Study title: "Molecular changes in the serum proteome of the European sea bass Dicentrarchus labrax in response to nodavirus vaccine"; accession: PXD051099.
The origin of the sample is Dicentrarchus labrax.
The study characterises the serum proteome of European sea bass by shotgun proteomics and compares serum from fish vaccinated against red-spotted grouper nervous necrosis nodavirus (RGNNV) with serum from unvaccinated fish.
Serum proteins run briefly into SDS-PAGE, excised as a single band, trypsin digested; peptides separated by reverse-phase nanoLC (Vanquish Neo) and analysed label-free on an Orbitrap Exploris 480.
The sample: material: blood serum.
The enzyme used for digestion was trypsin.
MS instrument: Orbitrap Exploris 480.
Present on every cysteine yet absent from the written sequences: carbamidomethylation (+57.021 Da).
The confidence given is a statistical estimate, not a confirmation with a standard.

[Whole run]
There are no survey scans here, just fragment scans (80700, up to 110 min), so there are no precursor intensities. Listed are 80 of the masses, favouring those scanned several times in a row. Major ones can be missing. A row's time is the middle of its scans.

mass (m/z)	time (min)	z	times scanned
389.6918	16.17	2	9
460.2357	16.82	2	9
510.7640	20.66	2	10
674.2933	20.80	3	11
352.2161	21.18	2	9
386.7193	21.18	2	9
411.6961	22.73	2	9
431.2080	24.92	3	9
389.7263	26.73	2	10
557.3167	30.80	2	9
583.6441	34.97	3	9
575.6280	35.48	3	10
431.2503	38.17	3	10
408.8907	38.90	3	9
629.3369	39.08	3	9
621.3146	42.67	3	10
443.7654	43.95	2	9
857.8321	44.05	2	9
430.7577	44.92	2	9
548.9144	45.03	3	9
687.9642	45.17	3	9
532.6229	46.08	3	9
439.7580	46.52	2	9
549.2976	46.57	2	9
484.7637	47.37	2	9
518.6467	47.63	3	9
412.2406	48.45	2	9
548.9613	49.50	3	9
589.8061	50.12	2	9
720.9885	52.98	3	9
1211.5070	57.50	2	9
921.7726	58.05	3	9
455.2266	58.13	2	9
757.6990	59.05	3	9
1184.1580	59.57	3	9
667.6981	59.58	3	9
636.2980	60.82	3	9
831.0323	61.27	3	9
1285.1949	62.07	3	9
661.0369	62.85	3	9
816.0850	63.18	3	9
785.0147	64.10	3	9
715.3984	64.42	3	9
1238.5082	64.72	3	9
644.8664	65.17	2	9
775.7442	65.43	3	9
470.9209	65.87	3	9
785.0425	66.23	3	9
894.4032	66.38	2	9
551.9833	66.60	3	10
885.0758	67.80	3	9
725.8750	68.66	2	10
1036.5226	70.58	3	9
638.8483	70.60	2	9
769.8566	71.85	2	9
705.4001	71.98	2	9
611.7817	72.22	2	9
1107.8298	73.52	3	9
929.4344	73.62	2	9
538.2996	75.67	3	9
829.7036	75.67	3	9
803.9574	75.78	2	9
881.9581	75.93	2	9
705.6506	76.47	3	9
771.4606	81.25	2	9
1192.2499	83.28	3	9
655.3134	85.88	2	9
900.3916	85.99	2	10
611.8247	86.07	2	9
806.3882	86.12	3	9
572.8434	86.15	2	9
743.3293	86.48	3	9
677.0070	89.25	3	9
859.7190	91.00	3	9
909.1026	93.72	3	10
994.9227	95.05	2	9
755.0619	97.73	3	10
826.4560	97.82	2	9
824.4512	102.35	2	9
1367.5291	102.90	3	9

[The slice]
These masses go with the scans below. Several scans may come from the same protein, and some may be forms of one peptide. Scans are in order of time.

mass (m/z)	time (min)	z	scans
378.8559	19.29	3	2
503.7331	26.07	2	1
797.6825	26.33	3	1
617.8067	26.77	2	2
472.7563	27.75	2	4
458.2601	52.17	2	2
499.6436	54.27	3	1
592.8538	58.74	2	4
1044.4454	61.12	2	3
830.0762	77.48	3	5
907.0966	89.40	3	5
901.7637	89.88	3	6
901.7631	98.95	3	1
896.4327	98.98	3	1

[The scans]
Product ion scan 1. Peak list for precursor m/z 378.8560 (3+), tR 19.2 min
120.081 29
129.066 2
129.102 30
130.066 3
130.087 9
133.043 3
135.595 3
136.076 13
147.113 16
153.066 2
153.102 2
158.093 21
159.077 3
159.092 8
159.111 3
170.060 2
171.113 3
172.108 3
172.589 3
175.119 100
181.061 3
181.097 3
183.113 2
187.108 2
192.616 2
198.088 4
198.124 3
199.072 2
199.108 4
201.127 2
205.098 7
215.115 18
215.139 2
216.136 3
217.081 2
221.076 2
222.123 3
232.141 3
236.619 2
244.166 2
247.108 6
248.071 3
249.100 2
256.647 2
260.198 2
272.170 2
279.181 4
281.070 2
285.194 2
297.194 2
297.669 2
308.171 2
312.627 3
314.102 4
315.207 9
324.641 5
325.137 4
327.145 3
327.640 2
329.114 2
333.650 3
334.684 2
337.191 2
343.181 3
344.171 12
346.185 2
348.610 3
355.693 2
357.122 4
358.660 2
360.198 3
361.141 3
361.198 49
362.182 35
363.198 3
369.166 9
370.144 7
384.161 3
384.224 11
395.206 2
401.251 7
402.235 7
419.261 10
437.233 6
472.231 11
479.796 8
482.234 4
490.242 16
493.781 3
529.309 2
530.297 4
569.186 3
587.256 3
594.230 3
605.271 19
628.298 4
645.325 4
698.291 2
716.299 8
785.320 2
Likeliest peptide: KSVSQDEWR
ID confidence: very high, 99%
Assigned peaks:
y_1-NH3 158.093
immonium W 159.092
y_2-NH3++ 172.589
y_1 175.119
internal SV 187.108
b_4-H2O++ 192.616
b_2-H2O 198.124
b_2-NH3 199.108
b_2 216.136
y_3-H2O++ 236.619
b_5-H2O++ 256.647
b_3-H2O 297.194
b_3 315.207
y_2-NH3 344.171
y_5-NH3++ 358.660
y_2 361.198
b_4-H2O 384.224
b_4 402.235
y_3-H2O 472.231
y_3 490.242
b_5 530.297
y_4-H2O 587.256
y_4 605.271
b_6-NH3 628.298
b_6 645.325
y_5-NH3 716.299

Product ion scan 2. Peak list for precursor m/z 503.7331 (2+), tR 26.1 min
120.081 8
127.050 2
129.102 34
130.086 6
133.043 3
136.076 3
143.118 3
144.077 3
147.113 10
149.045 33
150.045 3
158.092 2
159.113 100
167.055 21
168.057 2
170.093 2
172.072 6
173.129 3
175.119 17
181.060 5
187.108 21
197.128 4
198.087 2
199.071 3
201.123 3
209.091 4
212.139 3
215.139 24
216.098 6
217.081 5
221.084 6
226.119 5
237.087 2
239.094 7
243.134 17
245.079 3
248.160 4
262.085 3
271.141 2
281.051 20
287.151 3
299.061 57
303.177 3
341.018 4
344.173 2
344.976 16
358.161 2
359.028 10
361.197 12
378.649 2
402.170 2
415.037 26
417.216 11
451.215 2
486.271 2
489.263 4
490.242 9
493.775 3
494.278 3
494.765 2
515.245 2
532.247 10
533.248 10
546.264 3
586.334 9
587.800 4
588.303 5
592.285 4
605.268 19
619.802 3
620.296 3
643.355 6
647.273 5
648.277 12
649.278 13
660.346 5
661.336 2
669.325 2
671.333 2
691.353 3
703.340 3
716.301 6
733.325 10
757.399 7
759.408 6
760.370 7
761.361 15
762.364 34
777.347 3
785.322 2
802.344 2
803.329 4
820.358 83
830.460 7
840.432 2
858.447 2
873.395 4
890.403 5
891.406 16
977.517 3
Compared with scan 1, this peptide measures about 128.09 Da lighter. The peaks in common include that scan's y_1, y_2, y_3 and y_4. Moved by the same mass: that scan's b_3 to 187.108 (b_2 here).
Likeliest peptide: SVSQDEWR
ID confidence: very high, 99%
Assigned peaks:
y_1-NH3 158.092
a_2 159.113
y_1 175.119
b_2 187.108
y_2-NH3 344.173
y_5-H2O++ 358.161
y_2 361.197
y_6-NH3++ 402.170
y_7-H2O++ 451.215
y_3 490.242
y_4 605.268
y_5-NH3 716.301
y_5 733.325
y_6-H2O 802.344
y_6-NH3 803.329
y_6 820.358

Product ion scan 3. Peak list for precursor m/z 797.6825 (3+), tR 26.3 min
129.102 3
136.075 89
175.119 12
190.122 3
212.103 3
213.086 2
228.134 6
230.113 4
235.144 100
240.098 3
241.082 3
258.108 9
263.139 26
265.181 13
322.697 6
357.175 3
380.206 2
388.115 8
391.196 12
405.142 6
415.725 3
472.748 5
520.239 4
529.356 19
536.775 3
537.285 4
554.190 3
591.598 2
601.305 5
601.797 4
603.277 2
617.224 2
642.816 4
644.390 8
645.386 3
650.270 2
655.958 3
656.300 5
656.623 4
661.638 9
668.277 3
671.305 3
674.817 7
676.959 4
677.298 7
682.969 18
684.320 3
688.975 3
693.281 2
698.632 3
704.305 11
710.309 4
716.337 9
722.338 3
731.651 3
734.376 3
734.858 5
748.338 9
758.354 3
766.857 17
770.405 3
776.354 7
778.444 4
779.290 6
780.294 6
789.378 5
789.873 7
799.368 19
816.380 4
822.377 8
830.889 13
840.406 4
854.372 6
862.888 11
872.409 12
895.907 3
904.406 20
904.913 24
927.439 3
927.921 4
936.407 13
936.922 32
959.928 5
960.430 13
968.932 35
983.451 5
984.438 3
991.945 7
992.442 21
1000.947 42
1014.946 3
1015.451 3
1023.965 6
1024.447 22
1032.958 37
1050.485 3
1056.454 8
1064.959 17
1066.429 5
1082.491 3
Likeliest peptide: YVQEM[Oxidation]QTMM[Dioxidation]EQNADDVRVR
ID confidence: low, 50%
Also possible: YVQEM[Oxidation]QTM[Dioxidation]MEQNADDVRVR - very low, 35%; anything else - very low, 15%
Assigned peaks, assuming the first:
immonium Y 136.075
y_1 175.119
internal QT-H2O 212.103
internal VQ 228.134
internal QT 230.113
a_2 235.144
internal QE-H2O 240.098
internal QE 258.108
b_2 263.139
y_4++ 265.181
y_5++ 322.697
internal VQE 357.175
y_6++ 380.206
b_3 391.196
internal QEM[Oxidation] 405.142
y_7++ 415.725
y_8++ 472.748
b_4 520.239
y_4 529.356
y_9++ 536.775
y_10++ 601.305
b_5-CH4SO 603.277
y_5 644.390
y_17+++ 710.309
y_12++ 748.338
prec-CH4SO+++ 776.354
y_14-NH3++ 854.372
y_14++ 862.888
y_15-CH4SO++ 904.406
y_15-CH4SO++ isotope 904.913
y_15++ 936.407
y_16-CH4SO++ 968.932
y_16++ 1000.947
y_17-CH4SO++ 1032.958
y_17-NH3++ 1056.454
y_17++ 1064.959

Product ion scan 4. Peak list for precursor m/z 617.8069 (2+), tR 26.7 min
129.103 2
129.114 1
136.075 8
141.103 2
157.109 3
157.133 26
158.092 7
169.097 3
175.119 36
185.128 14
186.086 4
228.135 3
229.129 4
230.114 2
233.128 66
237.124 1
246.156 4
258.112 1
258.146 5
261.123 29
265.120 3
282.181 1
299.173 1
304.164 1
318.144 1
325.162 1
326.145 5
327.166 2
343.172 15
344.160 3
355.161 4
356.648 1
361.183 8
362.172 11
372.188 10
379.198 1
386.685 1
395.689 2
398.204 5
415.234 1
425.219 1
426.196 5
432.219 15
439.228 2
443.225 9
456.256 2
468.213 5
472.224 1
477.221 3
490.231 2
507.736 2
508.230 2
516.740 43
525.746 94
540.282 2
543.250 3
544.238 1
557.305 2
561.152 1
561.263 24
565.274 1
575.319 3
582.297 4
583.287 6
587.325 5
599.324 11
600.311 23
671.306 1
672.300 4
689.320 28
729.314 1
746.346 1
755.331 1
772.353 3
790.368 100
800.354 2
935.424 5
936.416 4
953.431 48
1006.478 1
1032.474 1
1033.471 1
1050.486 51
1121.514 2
Likeliest peptide: LAPYTQEAGER
ID confidence: very high, 99%
Assigned peaks:
immonium R 129.114
immonium Y 136.075
internal AP-CO 141.103
y_1-H2O 157.109
a_2 157.133
y_1-NH3 158.092
internal AP 169.097
y_1 175.119
b_2 185.128
internal TQ 230.114
internal PY-CO 233.128
internal YT-CO 237.124
internal PY 261.123
internal YT 265.120
b_3 282.181
y_2 304.164
y_3-H2O 343.172
y_3-NH3 344.160
y_3 361.183
internal PYT 362.172
y_7-H2O++ 386.685
y_7++ 395.689
y_4 432.219
y_8-H2O++ 468.213
y_8++ 477.221
internal PYTQ 490.231
y_9-H2O++ 516.740
y_9++ 525.746
y_5-H2O 543.250
y_5-NH3 544.238
y_5 561.263
y_6-H2O 671.306
y_6-NH3 672.300
y_6 689.320
y_7-H2O 772.353
y_7 790.368
y_8-H2O 935.424
y_8 953.431
y_9-H2O 1032.474
y_9-H2O isotope 1033.471
y_9 1050.486
y_10 1121.514

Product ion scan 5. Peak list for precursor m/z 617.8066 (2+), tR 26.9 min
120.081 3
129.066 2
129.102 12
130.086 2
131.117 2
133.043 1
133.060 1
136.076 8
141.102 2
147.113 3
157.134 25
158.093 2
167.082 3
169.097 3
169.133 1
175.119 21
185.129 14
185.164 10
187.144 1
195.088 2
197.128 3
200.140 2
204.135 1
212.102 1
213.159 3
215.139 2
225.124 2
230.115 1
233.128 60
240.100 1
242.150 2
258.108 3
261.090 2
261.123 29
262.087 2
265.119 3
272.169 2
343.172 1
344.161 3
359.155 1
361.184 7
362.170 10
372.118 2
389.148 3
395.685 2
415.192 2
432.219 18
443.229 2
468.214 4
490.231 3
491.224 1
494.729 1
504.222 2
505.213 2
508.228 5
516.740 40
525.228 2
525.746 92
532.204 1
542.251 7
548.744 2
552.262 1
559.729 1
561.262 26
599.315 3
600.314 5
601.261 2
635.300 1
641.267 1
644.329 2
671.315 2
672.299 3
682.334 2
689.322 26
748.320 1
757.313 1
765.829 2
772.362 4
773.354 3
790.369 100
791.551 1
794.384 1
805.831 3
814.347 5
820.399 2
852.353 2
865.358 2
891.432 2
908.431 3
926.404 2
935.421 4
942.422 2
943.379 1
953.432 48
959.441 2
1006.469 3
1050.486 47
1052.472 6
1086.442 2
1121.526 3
The same precursor as scan 4 and at about the same time. The peaks in common include scan 4's y_5, y_6, y_7, y_7++, y_8, y_9, y_9++ and y_10.
Likeliest peptide: LAPYTQEAGER
ID confidence: very high, 99%
Assigned peaks:
internal AG 129.066
immonium Y 136.076
internal AP-CO 141.102
a_2 157.134
y_1-NH3 158.093
internal AP 169.097
y_1 175.119
b_2 185.129
internal TQ-H2O 212.102
internal TQ 230.115
internal PY-CO 233.128
internal QE-H2O 240.100
internal QE 258.108
internal PY 261.123
internal YT 265.119
y_3-H2O 343.172
internal PYT-H2O 344.161
internal TQE 359.155
y_3 361.184
internal PYT 362.170
y_7++ 395.685
y_4-NH3 415.192
y_4 432.219
y_8-H2O++ 468.214
internal PYTQ 490.231
y_9-H2O++ 516.740
y_9++ 525.746
y_10-H2O++ 552.262
y_5 561.262
y_6-H2O 671.315
y_6-NH3 672.299
y_6 689.322
y_7-H2O 772.362
y_7 790.369
y_8-H2O 935.421
y_8 953.432
y_9 1050.486
y_10 1121.526

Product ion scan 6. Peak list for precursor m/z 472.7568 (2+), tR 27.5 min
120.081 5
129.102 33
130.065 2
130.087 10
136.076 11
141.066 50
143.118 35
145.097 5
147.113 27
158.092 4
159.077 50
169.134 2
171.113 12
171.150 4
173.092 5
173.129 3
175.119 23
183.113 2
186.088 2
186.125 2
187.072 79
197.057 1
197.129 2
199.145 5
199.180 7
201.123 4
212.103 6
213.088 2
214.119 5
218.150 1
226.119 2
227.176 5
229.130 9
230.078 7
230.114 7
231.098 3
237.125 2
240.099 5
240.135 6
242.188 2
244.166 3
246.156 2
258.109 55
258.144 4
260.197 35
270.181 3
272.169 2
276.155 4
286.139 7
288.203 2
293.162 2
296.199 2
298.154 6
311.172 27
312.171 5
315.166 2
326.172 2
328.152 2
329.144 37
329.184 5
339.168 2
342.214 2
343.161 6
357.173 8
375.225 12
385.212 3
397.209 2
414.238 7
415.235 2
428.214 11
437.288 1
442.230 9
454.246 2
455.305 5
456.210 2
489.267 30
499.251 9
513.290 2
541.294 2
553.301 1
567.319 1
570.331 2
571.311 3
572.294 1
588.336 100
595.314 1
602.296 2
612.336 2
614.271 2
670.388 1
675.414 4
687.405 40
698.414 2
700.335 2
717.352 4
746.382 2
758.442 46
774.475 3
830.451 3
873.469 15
Likeliest peptide: ADAVVNDIK
ID confidence: very high, 99%
Assigned peaks:
y_1-H2O 129.102
y_1-NH3 130.087
internal AV-CO 143.118
y_1 147.113
a_2 159.077
internal AV 171.113
internal VV-CO 171.150
internal VN-CO 186.125
b_2 187.072
internal VV 199.145
internal VN 214.119
internal ND 230.078
a_3 230.114
b_3-H2O 240.099
y_2-H2O 242.188
b_3 258.109
y_2 260.197
internal AVV 270.181
internal DAV 286.139
internal VND 329.144
a_4 329.184
b_4-H2O 339.168
internal NDI 343.161
b_4 357.173
y_3 375.225
internal VVND 428.214
internal VNDI 442.230
y_4 489.267
y_5-H2O 570.331
y_5-NH3 571.311
y_5 588.336
y_6 687.405
y_7 758.442
y_8 873.469

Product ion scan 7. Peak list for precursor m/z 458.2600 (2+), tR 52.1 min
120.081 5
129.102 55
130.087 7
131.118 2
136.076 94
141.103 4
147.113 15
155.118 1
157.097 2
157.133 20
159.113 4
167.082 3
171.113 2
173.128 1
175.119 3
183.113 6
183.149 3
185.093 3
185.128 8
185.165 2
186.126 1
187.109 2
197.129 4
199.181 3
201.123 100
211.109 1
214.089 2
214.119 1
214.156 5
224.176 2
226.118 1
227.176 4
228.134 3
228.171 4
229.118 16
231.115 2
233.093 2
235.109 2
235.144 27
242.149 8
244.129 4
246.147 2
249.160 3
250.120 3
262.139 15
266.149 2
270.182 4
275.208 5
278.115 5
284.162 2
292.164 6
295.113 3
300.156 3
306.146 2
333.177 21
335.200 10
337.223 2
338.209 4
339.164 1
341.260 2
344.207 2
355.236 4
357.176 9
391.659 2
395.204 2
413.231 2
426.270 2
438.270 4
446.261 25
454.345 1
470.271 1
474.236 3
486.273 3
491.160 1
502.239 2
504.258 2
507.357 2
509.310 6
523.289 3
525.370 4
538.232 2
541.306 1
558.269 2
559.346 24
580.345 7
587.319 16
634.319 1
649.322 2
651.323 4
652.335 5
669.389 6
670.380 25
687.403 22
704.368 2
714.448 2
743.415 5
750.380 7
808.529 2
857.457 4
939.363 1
Likeliest peptide: DLQILADK
ID confidence: very high, 99%
Assigned peaks:
y_1-H2O 129.102
y_1-NH3 130.087
y_1 147.113
internal LA-CO 157.133
internal LA 185.128
internal IL-CO 199.181
a_2 201.123
b_2-H2O 211.109
internal LQ-CO 214.156
internal IL 227.176
b_2 229.118
internal LQ 242.149
y_2-H2O 244.129
y_2 262.139
internal LAD 300.156
y_3 333.177
y_6-H2O++ 335.200
b_3-H2O 339.164
y_6++ 344.207
internal LQI 355.236
b_3 357.176
internal QILA 426.270
y_4 446.261
y_5 559.346
y_6-H2O 669.389
y_6-NH3 670.380
y_6 687.403

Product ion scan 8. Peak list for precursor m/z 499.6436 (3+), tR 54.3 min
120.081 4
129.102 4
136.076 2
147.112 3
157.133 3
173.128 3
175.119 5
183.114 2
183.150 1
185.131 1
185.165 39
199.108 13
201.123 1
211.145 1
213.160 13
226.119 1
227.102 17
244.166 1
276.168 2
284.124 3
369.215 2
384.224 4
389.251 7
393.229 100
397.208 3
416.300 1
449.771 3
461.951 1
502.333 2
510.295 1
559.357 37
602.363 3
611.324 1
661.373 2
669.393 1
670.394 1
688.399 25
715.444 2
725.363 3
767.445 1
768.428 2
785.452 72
Likeliest peptide: LAKDLQILADKLR
ID confidence: high, 90%
Assigned peaks:
a_2 157.133
y_1 175.119
b_2 185.131
y_3 416.300
y_12+++ 461.951
y_5 602.363
b_6 669.393
y_6 715.444

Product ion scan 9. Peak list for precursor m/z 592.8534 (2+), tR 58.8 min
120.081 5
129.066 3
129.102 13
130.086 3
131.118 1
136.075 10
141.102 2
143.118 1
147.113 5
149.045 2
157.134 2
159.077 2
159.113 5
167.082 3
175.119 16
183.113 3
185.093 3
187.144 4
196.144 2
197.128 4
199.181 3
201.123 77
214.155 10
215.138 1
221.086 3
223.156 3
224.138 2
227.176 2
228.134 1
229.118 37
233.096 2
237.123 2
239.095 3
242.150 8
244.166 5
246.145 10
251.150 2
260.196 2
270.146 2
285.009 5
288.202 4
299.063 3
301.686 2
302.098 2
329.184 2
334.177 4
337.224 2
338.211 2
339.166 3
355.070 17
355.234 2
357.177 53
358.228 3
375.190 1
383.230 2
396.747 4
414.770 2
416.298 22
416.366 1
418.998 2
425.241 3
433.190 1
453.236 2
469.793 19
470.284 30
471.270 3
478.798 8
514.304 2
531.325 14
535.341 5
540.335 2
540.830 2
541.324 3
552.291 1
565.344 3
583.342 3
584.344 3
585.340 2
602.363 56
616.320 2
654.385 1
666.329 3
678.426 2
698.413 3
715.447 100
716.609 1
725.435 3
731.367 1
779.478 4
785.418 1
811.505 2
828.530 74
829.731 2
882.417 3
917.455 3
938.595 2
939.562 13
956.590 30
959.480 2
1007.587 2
Against scan 7, the neutral mass is about 269.19 Da heavier. Recurring here: scan 7's b_2 and b_3. Moved by the same mass: scan 7's y_1 to 416.298 (y_3 here), y_2 to 531.325 (y_4 here), y_3 to 602.363 (y_5 here), y_4 to 715.447 (y_6 here), y_5 to 828.530 (y_7 here).
Likeliest peptide: DLQILADKLR
ID confidence: very high, 99%
Assigned peaks:
y_1 175.119
internal IL-CO 199.181
a_2 201.123
internal LQ-CO 214.155
internal IL 227.176
b_2 229.118
internal LQ 242.150
y_2 288.202
y_5++ 301.686
a_3 329.184
b_3-H2O 339.166
internal LQI 355.234
b_3 357.177
y_6++ 358.228
y_7++ 414.770
y_3 416.298
b_4-NH3 453.236
y_8-H2O++ 469.793
y_8-NH3++ 470.284
y_8++ 478.798
y_4 531.325
y_9++ 535.341
b_5 583.342
prec-NH3++ 584.344
y_5-NH3 585.340
y_5 602.363
b_6 654.385
y_6-NH3 698.413
y_6 715.447
y_7-NH3 811.505
y_7 828.530
y_8-NH3 939.562
y_8 956.590
Probably co-isolated: HIGPFNTDITLVYRK/3 at m/z 591.99, with y_1 147.113, b_2 251.150, b_5 552.291, y_4 565.344, y_5 678.426, y_6 779.478, b_8 882.417, y_8 1007.587

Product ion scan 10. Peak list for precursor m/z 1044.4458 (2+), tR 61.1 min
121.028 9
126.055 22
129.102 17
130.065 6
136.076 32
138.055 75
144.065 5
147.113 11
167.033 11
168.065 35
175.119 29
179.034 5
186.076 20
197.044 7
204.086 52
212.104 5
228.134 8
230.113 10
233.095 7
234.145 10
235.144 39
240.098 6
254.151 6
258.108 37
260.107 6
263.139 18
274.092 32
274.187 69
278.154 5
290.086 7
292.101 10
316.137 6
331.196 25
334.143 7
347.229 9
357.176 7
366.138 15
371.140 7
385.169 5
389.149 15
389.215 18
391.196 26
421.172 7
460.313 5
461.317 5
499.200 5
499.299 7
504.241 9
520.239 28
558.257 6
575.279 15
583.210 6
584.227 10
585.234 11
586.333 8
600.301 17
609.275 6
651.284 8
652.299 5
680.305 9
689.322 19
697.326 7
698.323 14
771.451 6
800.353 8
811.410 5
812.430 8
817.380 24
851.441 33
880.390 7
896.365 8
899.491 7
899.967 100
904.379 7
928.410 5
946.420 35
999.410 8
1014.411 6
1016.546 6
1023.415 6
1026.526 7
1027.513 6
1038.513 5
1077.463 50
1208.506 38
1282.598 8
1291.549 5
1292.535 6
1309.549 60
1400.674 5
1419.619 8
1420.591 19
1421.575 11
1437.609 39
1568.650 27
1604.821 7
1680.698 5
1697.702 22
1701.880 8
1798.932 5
Likeliest peptide: YVQEMQTMMEQNADDVR
ID confidence: very high, 99%
Assigned peaks:
immonium Y 136.076
y_1 175.119
internal QT-H2O 212.104
internal VQ 228.134
internal QT 230.113
internal TM 233.095
a_2 235.144
internal QE-H2O 240.098
internal QE 258.108
internal MQ 260.107
b_2 263.139
y_2 274.187
internal VQE 357.176
internal QEM-H2O 371.140
internal QEM 389.149
y_3 389.215
b_3 391.196
y_4 504.241
b_4 520.239
y_5-NH3 558.257
y_5 575.279
b_5 651.284
y_6 689.322
y_7-NH3 800.353
y_7 817.380
b_7 880.390
y_15-H2O++ 904.379
y_8-H2O 928.410
y_8 946.420
y_9 1077.463
y_10 1208.506
y_11-H2O 1291.549
y_11-NH3 1292.535
y_11 1309.549
y_12-NH3 1420.591
y_12 1437.609
y_13 1568.650
y_14 1697.702

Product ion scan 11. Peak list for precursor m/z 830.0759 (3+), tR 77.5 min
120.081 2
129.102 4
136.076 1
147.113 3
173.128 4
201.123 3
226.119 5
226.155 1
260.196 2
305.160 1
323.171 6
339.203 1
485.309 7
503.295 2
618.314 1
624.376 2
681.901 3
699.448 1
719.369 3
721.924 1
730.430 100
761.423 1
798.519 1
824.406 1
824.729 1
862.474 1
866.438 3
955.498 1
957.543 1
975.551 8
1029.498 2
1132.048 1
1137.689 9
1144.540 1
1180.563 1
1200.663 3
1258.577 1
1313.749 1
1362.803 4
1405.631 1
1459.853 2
Likeliest peptide: KPWEVTVDKFNDYFTDLNTR
ID confidence: high, 90%
Assigned peaks:
immonium F 120.081
immonium Y 136.076
b_2 226.155
y_4 503.295
y_5 618.314
y_6 719.369
prec-NH3+++ 824.406
y_7 866.438
b_8 955.498
y_8 1029.498
y_18++ 1132.048
y_9 1144.540
y_19++ 1180.563
y_10 1258.577
y_11 1405.631
Probably co-isolated: TVPPQPLEVTLPQIK/2 at m/z 830.49, with y_1 147.113, b_2 201.123, y_2 260.196, y_4 485.309, b_8 862.474, y_10 1137.689, y_12 1362.803, y_13 1459.853

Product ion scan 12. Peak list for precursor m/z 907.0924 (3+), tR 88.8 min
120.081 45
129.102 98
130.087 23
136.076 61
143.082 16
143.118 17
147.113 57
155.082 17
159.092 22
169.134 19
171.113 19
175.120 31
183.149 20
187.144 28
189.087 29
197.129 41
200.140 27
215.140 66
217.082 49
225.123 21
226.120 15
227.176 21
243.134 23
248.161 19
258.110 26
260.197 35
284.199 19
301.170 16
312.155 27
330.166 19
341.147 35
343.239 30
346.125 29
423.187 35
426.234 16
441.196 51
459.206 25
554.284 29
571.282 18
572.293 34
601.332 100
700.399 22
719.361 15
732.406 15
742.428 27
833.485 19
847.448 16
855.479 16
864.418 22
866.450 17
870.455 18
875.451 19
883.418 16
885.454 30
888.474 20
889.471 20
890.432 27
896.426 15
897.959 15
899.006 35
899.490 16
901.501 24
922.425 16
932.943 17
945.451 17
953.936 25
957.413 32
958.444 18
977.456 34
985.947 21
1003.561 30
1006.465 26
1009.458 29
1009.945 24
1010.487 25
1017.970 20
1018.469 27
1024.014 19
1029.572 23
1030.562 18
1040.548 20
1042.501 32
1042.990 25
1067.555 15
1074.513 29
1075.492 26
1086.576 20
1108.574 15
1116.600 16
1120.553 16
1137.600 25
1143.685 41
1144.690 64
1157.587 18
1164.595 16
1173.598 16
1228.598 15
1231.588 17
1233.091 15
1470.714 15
Likeliest peptide: ELDTLIQDSM[Oxidation]SELAM[Oxidation]YKDDLQTK
ID confidence: very high, 99%
Assigned peaks:
y_1-H2O 129.102
y_1-NH3 130.087
immonium Y 136.076
y_1 147.113
a_2 215.140
b_2-H2O 225.123
b_2 243.134
y_2 248.161
a_3 330.166
b_4-H2O 441.196
b_4 459.206
b_5-H2O 554.284
b_5 572.293
y_6 719.361
y_7 847.448
y_15-CH4SO++ 864.418
y_15++ 896.426
y_16++ 953.936
y_17-NH3++ 1009.458
y_17++ 1017.970
y_17++ isotope 1018.469
y_18-CH4SO++ 1042.501
y_18++ 1074.513
y_10-CH4SO 1164.595
y_10 1228.598
y_12 1470.714

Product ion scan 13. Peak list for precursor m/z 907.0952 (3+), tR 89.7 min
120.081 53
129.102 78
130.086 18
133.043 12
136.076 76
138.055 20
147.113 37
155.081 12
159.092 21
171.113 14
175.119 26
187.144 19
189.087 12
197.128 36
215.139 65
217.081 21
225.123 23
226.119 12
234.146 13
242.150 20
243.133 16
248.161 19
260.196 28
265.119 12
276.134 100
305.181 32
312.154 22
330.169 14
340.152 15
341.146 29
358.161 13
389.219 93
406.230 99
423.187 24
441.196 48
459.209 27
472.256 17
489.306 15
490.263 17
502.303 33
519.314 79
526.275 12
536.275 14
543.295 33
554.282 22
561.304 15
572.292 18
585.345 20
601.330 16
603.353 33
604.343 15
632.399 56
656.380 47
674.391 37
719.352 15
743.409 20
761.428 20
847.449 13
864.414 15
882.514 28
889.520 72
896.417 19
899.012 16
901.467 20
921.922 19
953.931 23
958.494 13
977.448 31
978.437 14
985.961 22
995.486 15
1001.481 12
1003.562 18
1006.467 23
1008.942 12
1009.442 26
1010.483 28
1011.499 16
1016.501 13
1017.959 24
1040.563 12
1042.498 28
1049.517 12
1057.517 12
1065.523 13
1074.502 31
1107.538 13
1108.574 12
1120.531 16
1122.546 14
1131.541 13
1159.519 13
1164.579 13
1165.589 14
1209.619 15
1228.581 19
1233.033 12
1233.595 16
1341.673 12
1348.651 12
The same precursor as scan 12. Shared peaks include that scan's y_2, y_6, y_7, y_10, y_15++, y_16++, y_17++ and y_18++.
Likeliest peptide: ELDTLIQDSM[Oxidation]SELAM[Oxidation]YKDDLQTK
ID confidence: very high, 99%
Assigned peaks:
y_1-H2O 129.102
y_1-NH3 130.086
immonium Y 136.076
y_1 147.113
a_2 215.139
b_2-H2O 225.123
b_2 243.133
y_2 248.161
a_3 330.169
b_3-H2O 340.152
b_3 358.161
b_4-H2O 441.196
b_4 459.209
y_4 489.306
b_5-H2O 554.282
b_5 572.292
y_6 719.352
y_7 847.449
y_15-CH4SO++ 864.414
y_15++ 896.417
y_16-CH4SO++ 921.922
y_16++ 953.931
y_17-CH4SO++ 985.961
y_17-H2O++ 1008.942
y_17-NH3++ 1009.442
y_17++ 1017.959
y_18-CH4SO++ 1042.498
y_18++ 1074.502
y_19-NH3++ 1122.546
y_10 1228.581
y_11 1341.673

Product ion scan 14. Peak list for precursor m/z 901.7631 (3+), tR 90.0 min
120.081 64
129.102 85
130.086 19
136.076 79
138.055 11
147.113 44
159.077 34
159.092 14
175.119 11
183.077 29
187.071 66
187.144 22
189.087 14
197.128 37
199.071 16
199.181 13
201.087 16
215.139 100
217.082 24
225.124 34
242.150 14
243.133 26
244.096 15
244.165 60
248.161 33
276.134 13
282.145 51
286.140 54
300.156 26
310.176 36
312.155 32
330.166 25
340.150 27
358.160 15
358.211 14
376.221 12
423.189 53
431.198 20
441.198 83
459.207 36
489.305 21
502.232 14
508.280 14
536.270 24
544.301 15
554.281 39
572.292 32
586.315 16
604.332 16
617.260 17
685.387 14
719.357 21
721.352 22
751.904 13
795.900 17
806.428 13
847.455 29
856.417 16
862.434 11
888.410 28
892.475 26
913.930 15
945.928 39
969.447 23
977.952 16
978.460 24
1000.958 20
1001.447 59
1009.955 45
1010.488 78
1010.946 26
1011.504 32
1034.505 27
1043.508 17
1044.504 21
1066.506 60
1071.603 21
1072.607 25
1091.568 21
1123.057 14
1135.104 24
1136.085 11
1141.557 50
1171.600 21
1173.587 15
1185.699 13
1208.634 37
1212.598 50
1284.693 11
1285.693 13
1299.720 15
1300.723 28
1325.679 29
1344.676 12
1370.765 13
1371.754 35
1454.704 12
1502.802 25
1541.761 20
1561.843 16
Against scan 12, the neutral mass is about 15.99 Da lighter. Recurring here: that scan's b_2, b_4, b_5, y_1, y_2, y_6 and y_7. Shifted by that mass, divided by the ion's charge: scan 12's y_10 to 1212.598, y_12 to 1454.704, y_16++ to 945.928, y_17++ to 1009.955, y_18++ to 1066.506.
Likeliest peptide: ELDTLIQDSM[Oxidation]SELAMYKDDLQTK
ID confidence: very high, 99%
Assigned peaks:
y_1-H2O 129.102
y_1-NH3 130.086
immonium Y 136.076
y_1 147.113
internal DT-CO 189.087
internal DT-H2O 199.071
a_2 215.139
internal DT 217.082
b_2-H2O 225.124
internal IQ 242.150
b_2 243.133
y_2 248.161
a_3 330.166
b_3-H2O 340.150
b_3 358.160
y_3-H2O 358.211
y_3 376.221
b_4-H2O 441.198
b_4 459.207
y_4 489.305
a_5 544.301
b_5-H2O 554.281
b_5 572.292
y_5-H2O 586.315
y_5 604.332
b_6 685.387
y_6 719.357
y_7 847.455
y_15-CH4SO++ 856.417
y_15++ 888.410
y_16-CH4SO++ 913.930
y_16++ 945.928
y_17-CH4SO++ 977.952
y_17-CH4SO++ isotope 978.460
y_17-H2O++ 1000.958
y_17-NH3++ 1001.447
y_17++ 1009.955
y_18-CH4SO++ 1034.505
y_18++ 1066.506
y_19++ 1123.057
y_9 1141.557
y_10 1212.598
y_11 1325.679
y_12 1454.704
y_13 1541.761

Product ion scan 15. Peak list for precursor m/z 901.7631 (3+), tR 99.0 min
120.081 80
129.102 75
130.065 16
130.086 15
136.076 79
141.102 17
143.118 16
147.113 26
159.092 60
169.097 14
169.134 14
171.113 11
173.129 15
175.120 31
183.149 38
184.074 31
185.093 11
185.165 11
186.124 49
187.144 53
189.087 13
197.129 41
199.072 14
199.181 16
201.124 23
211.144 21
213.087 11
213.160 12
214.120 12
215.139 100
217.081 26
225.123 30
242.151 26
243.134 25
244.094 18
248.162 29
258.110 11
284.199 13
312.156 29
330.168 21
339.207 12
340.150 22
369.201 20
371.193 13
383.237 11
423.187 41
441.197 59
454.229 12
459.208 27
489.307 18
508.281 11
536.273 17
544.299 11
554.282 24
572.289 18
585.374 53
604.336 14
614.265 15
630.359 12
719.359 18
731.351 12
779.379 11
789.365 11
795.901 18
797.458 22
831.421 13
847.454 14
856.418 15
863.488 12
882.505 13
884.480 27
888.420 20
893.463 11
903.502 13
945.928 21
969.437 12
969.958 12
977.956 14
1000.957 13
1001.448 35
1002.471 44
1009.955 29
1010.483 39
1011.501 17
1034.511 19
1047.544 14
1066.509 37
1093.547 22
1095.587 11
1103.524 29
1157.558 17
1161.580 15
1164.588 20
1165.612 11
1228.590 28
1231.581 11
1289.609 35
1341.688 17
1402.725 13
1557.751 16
The same precursor as scan 14, but 9 min later. A modification may sit on another residue here, which would move the fragments between the two sites. The peaks in common include scan 14's y_4, y_5, y_6, y_7, y_15++, y_16++, y_17++ and y_18++.
Likeliest peptide: ELDTLIQDSMSELAM[Oxidation]YKDDLQTK
ID confidence: very high, 99%
Assigned peaks:
y_1-H2O 129.102
y_1-NH3 130.086
immonium Y 136.076
y_1 147.113
a_2 215.139
b_2-H2O 225.123
b_2 243.134
y_2 248.162
a_3 330.168
b_3-H2O 340.150
b_4-H2O 441.197
b_4 459.208
y_4 489.307
a_5 544.299
b_5-H2O 554.282
b_5 572.289
y_5 604.336
y_6 719.359
y_13++ 779.379
y_7 847.454
y_15-CH4SO++ 856.418
y_15++ 888.420
y_16++ 945.928
y_17-CH4SO++ 977.956
y_17-H2O++ 1000.957
y_17-NH3++ 1001.448
y_17++ 1009.955
y_18++ 1066.509
y_9 1157.558
y_10-CH4SO 1164.588
y_10 1228.590
y_11 1341.688
y_13 1557.751

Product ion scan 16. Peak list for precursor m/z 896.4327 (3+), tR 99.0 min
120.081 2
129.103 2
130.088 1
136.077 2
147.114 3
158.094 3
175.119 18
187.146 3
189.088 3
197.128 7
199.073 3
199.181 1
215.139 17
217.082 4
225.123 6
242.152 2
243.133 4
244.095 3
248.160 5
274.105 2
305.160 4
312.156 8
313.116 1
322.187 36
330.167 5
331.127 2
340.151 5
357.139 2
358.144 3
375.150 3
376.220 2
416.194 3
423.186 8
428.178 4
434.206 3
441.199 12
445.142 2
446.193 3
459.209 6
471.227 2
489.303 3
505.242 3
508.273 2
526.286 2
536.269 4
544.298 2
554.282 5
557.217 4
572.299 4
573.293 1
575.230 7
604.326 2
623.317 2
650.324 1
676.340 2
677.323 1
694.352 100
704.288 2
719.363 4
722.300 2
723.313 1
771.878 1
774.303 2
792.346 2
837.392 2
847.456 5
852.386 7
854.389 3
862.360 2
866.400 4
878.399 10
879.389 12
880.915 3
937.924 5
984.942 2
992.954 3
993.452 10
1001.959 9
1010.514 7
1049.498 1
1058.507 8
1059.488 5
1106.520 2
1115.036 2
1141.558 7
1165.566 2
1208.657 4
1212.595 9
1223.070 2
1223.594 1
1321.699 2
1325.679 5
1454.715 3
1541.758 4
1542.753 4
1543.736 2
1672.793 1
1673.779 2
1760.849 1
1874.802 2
Against scan 14, the neutral mass is about 15.99 Da lighter. Shared peaks include scan 14's y_5, y_6, y_7, y_9, y_10, y_11, y_12 and y_13. Shifted by that mass, divided by the ion's charge: that scan's y_16++ to 937.924, y_17++ to 1001.959, y_18++ to 1058.507, y_19++ to 1115.036.
Likeliest peptide: ELDTLIQDSMSELAMYKDDLQTK
ID confidence: very high, 99%
Assigned peaks:
y_1-H2O 129.103
y_1-NH3 130.088
immonium Y 136.077
y_1 147.114
a_2 215.139
b_2-H2O 225.123
b_2 243.133
y_2 248.160
internal QDS-H2O 313.116
a_3 330.167
internal QDS 331.127
b_3-H2O 340.151
y_3 376.220
b_4-H2O 441.199
b_4 459.209
y_4 489.303
a_5 544.298
b_5-H2O 554.282
b_5 572.299
y_5 604.326
y_6 719.363
y_7 847.456
y_16++ 937.924
y_17-H2O++ 992.954
y_17-NH3++ 993.452
y_17++ 1001.959
y_8 1010.514
y_18-H2O++ 1049.498
y_18++ 1058.507
y_19-NH3++ 1106.520
y_19++ 1115.036
y_9 1141.558
y_20++ 1165.566
y_10 1212.595
y_21++ 1223.070
y_11 1325.679
y_12 1454.715
y_13 1541.758
y_13 isotope 1542.753
y_14 1672.793

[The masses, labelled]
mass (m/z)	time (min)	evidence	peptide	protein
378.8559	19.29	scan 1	KSVSQDEWR	apoea
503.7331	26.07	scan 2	SVSQDEWR	apoea
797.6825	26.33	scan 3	YVQEM[Oxidation]QTMM[Dioxidation]EQNADDVRVR (site uncertain)	apoea
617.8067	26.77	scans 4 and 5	LAPYTQEAGER	apoea
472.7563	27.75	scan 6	ADAVVNDIK	apoea
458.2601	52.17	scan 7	DLQILADK	apoea
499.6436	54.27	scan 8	LAKDLQILADKLR	apoea
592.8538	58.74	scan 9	DLQILADKLR	apoea
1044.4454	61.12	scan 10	YVQEMQTMMEQNADDVR	apoea
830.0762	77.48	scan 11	KPWEVTVDKFNDYFTDLNTR	apoea
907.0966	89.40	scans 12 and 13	ELDTLIQDSM[Oxidation]SELAM[Oxidation]YKDDLQTK	apoea
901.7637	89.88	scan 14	ELDTLIQDSM[Oxidation]SELAMYKDDLQTK	apoea
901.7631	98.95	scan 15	ELDTLIQDSMSELAM[Oxidation]YKDDLQTK	apoea
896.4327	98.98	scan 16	ELDTLIQDSMSELAMYKDDLQTK	apoea

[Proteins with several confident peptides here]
- Scans 1, 2, 3, 4, 5, 6, 7, 8, 9, 10, 11, 12, 13, 14, 15 and 16: 11 peptides of Apolipoprotein Ea (apoea, A0A8C4E134). These scans cover residues 19-56, 63-109 and 122-140 of its 257 residues.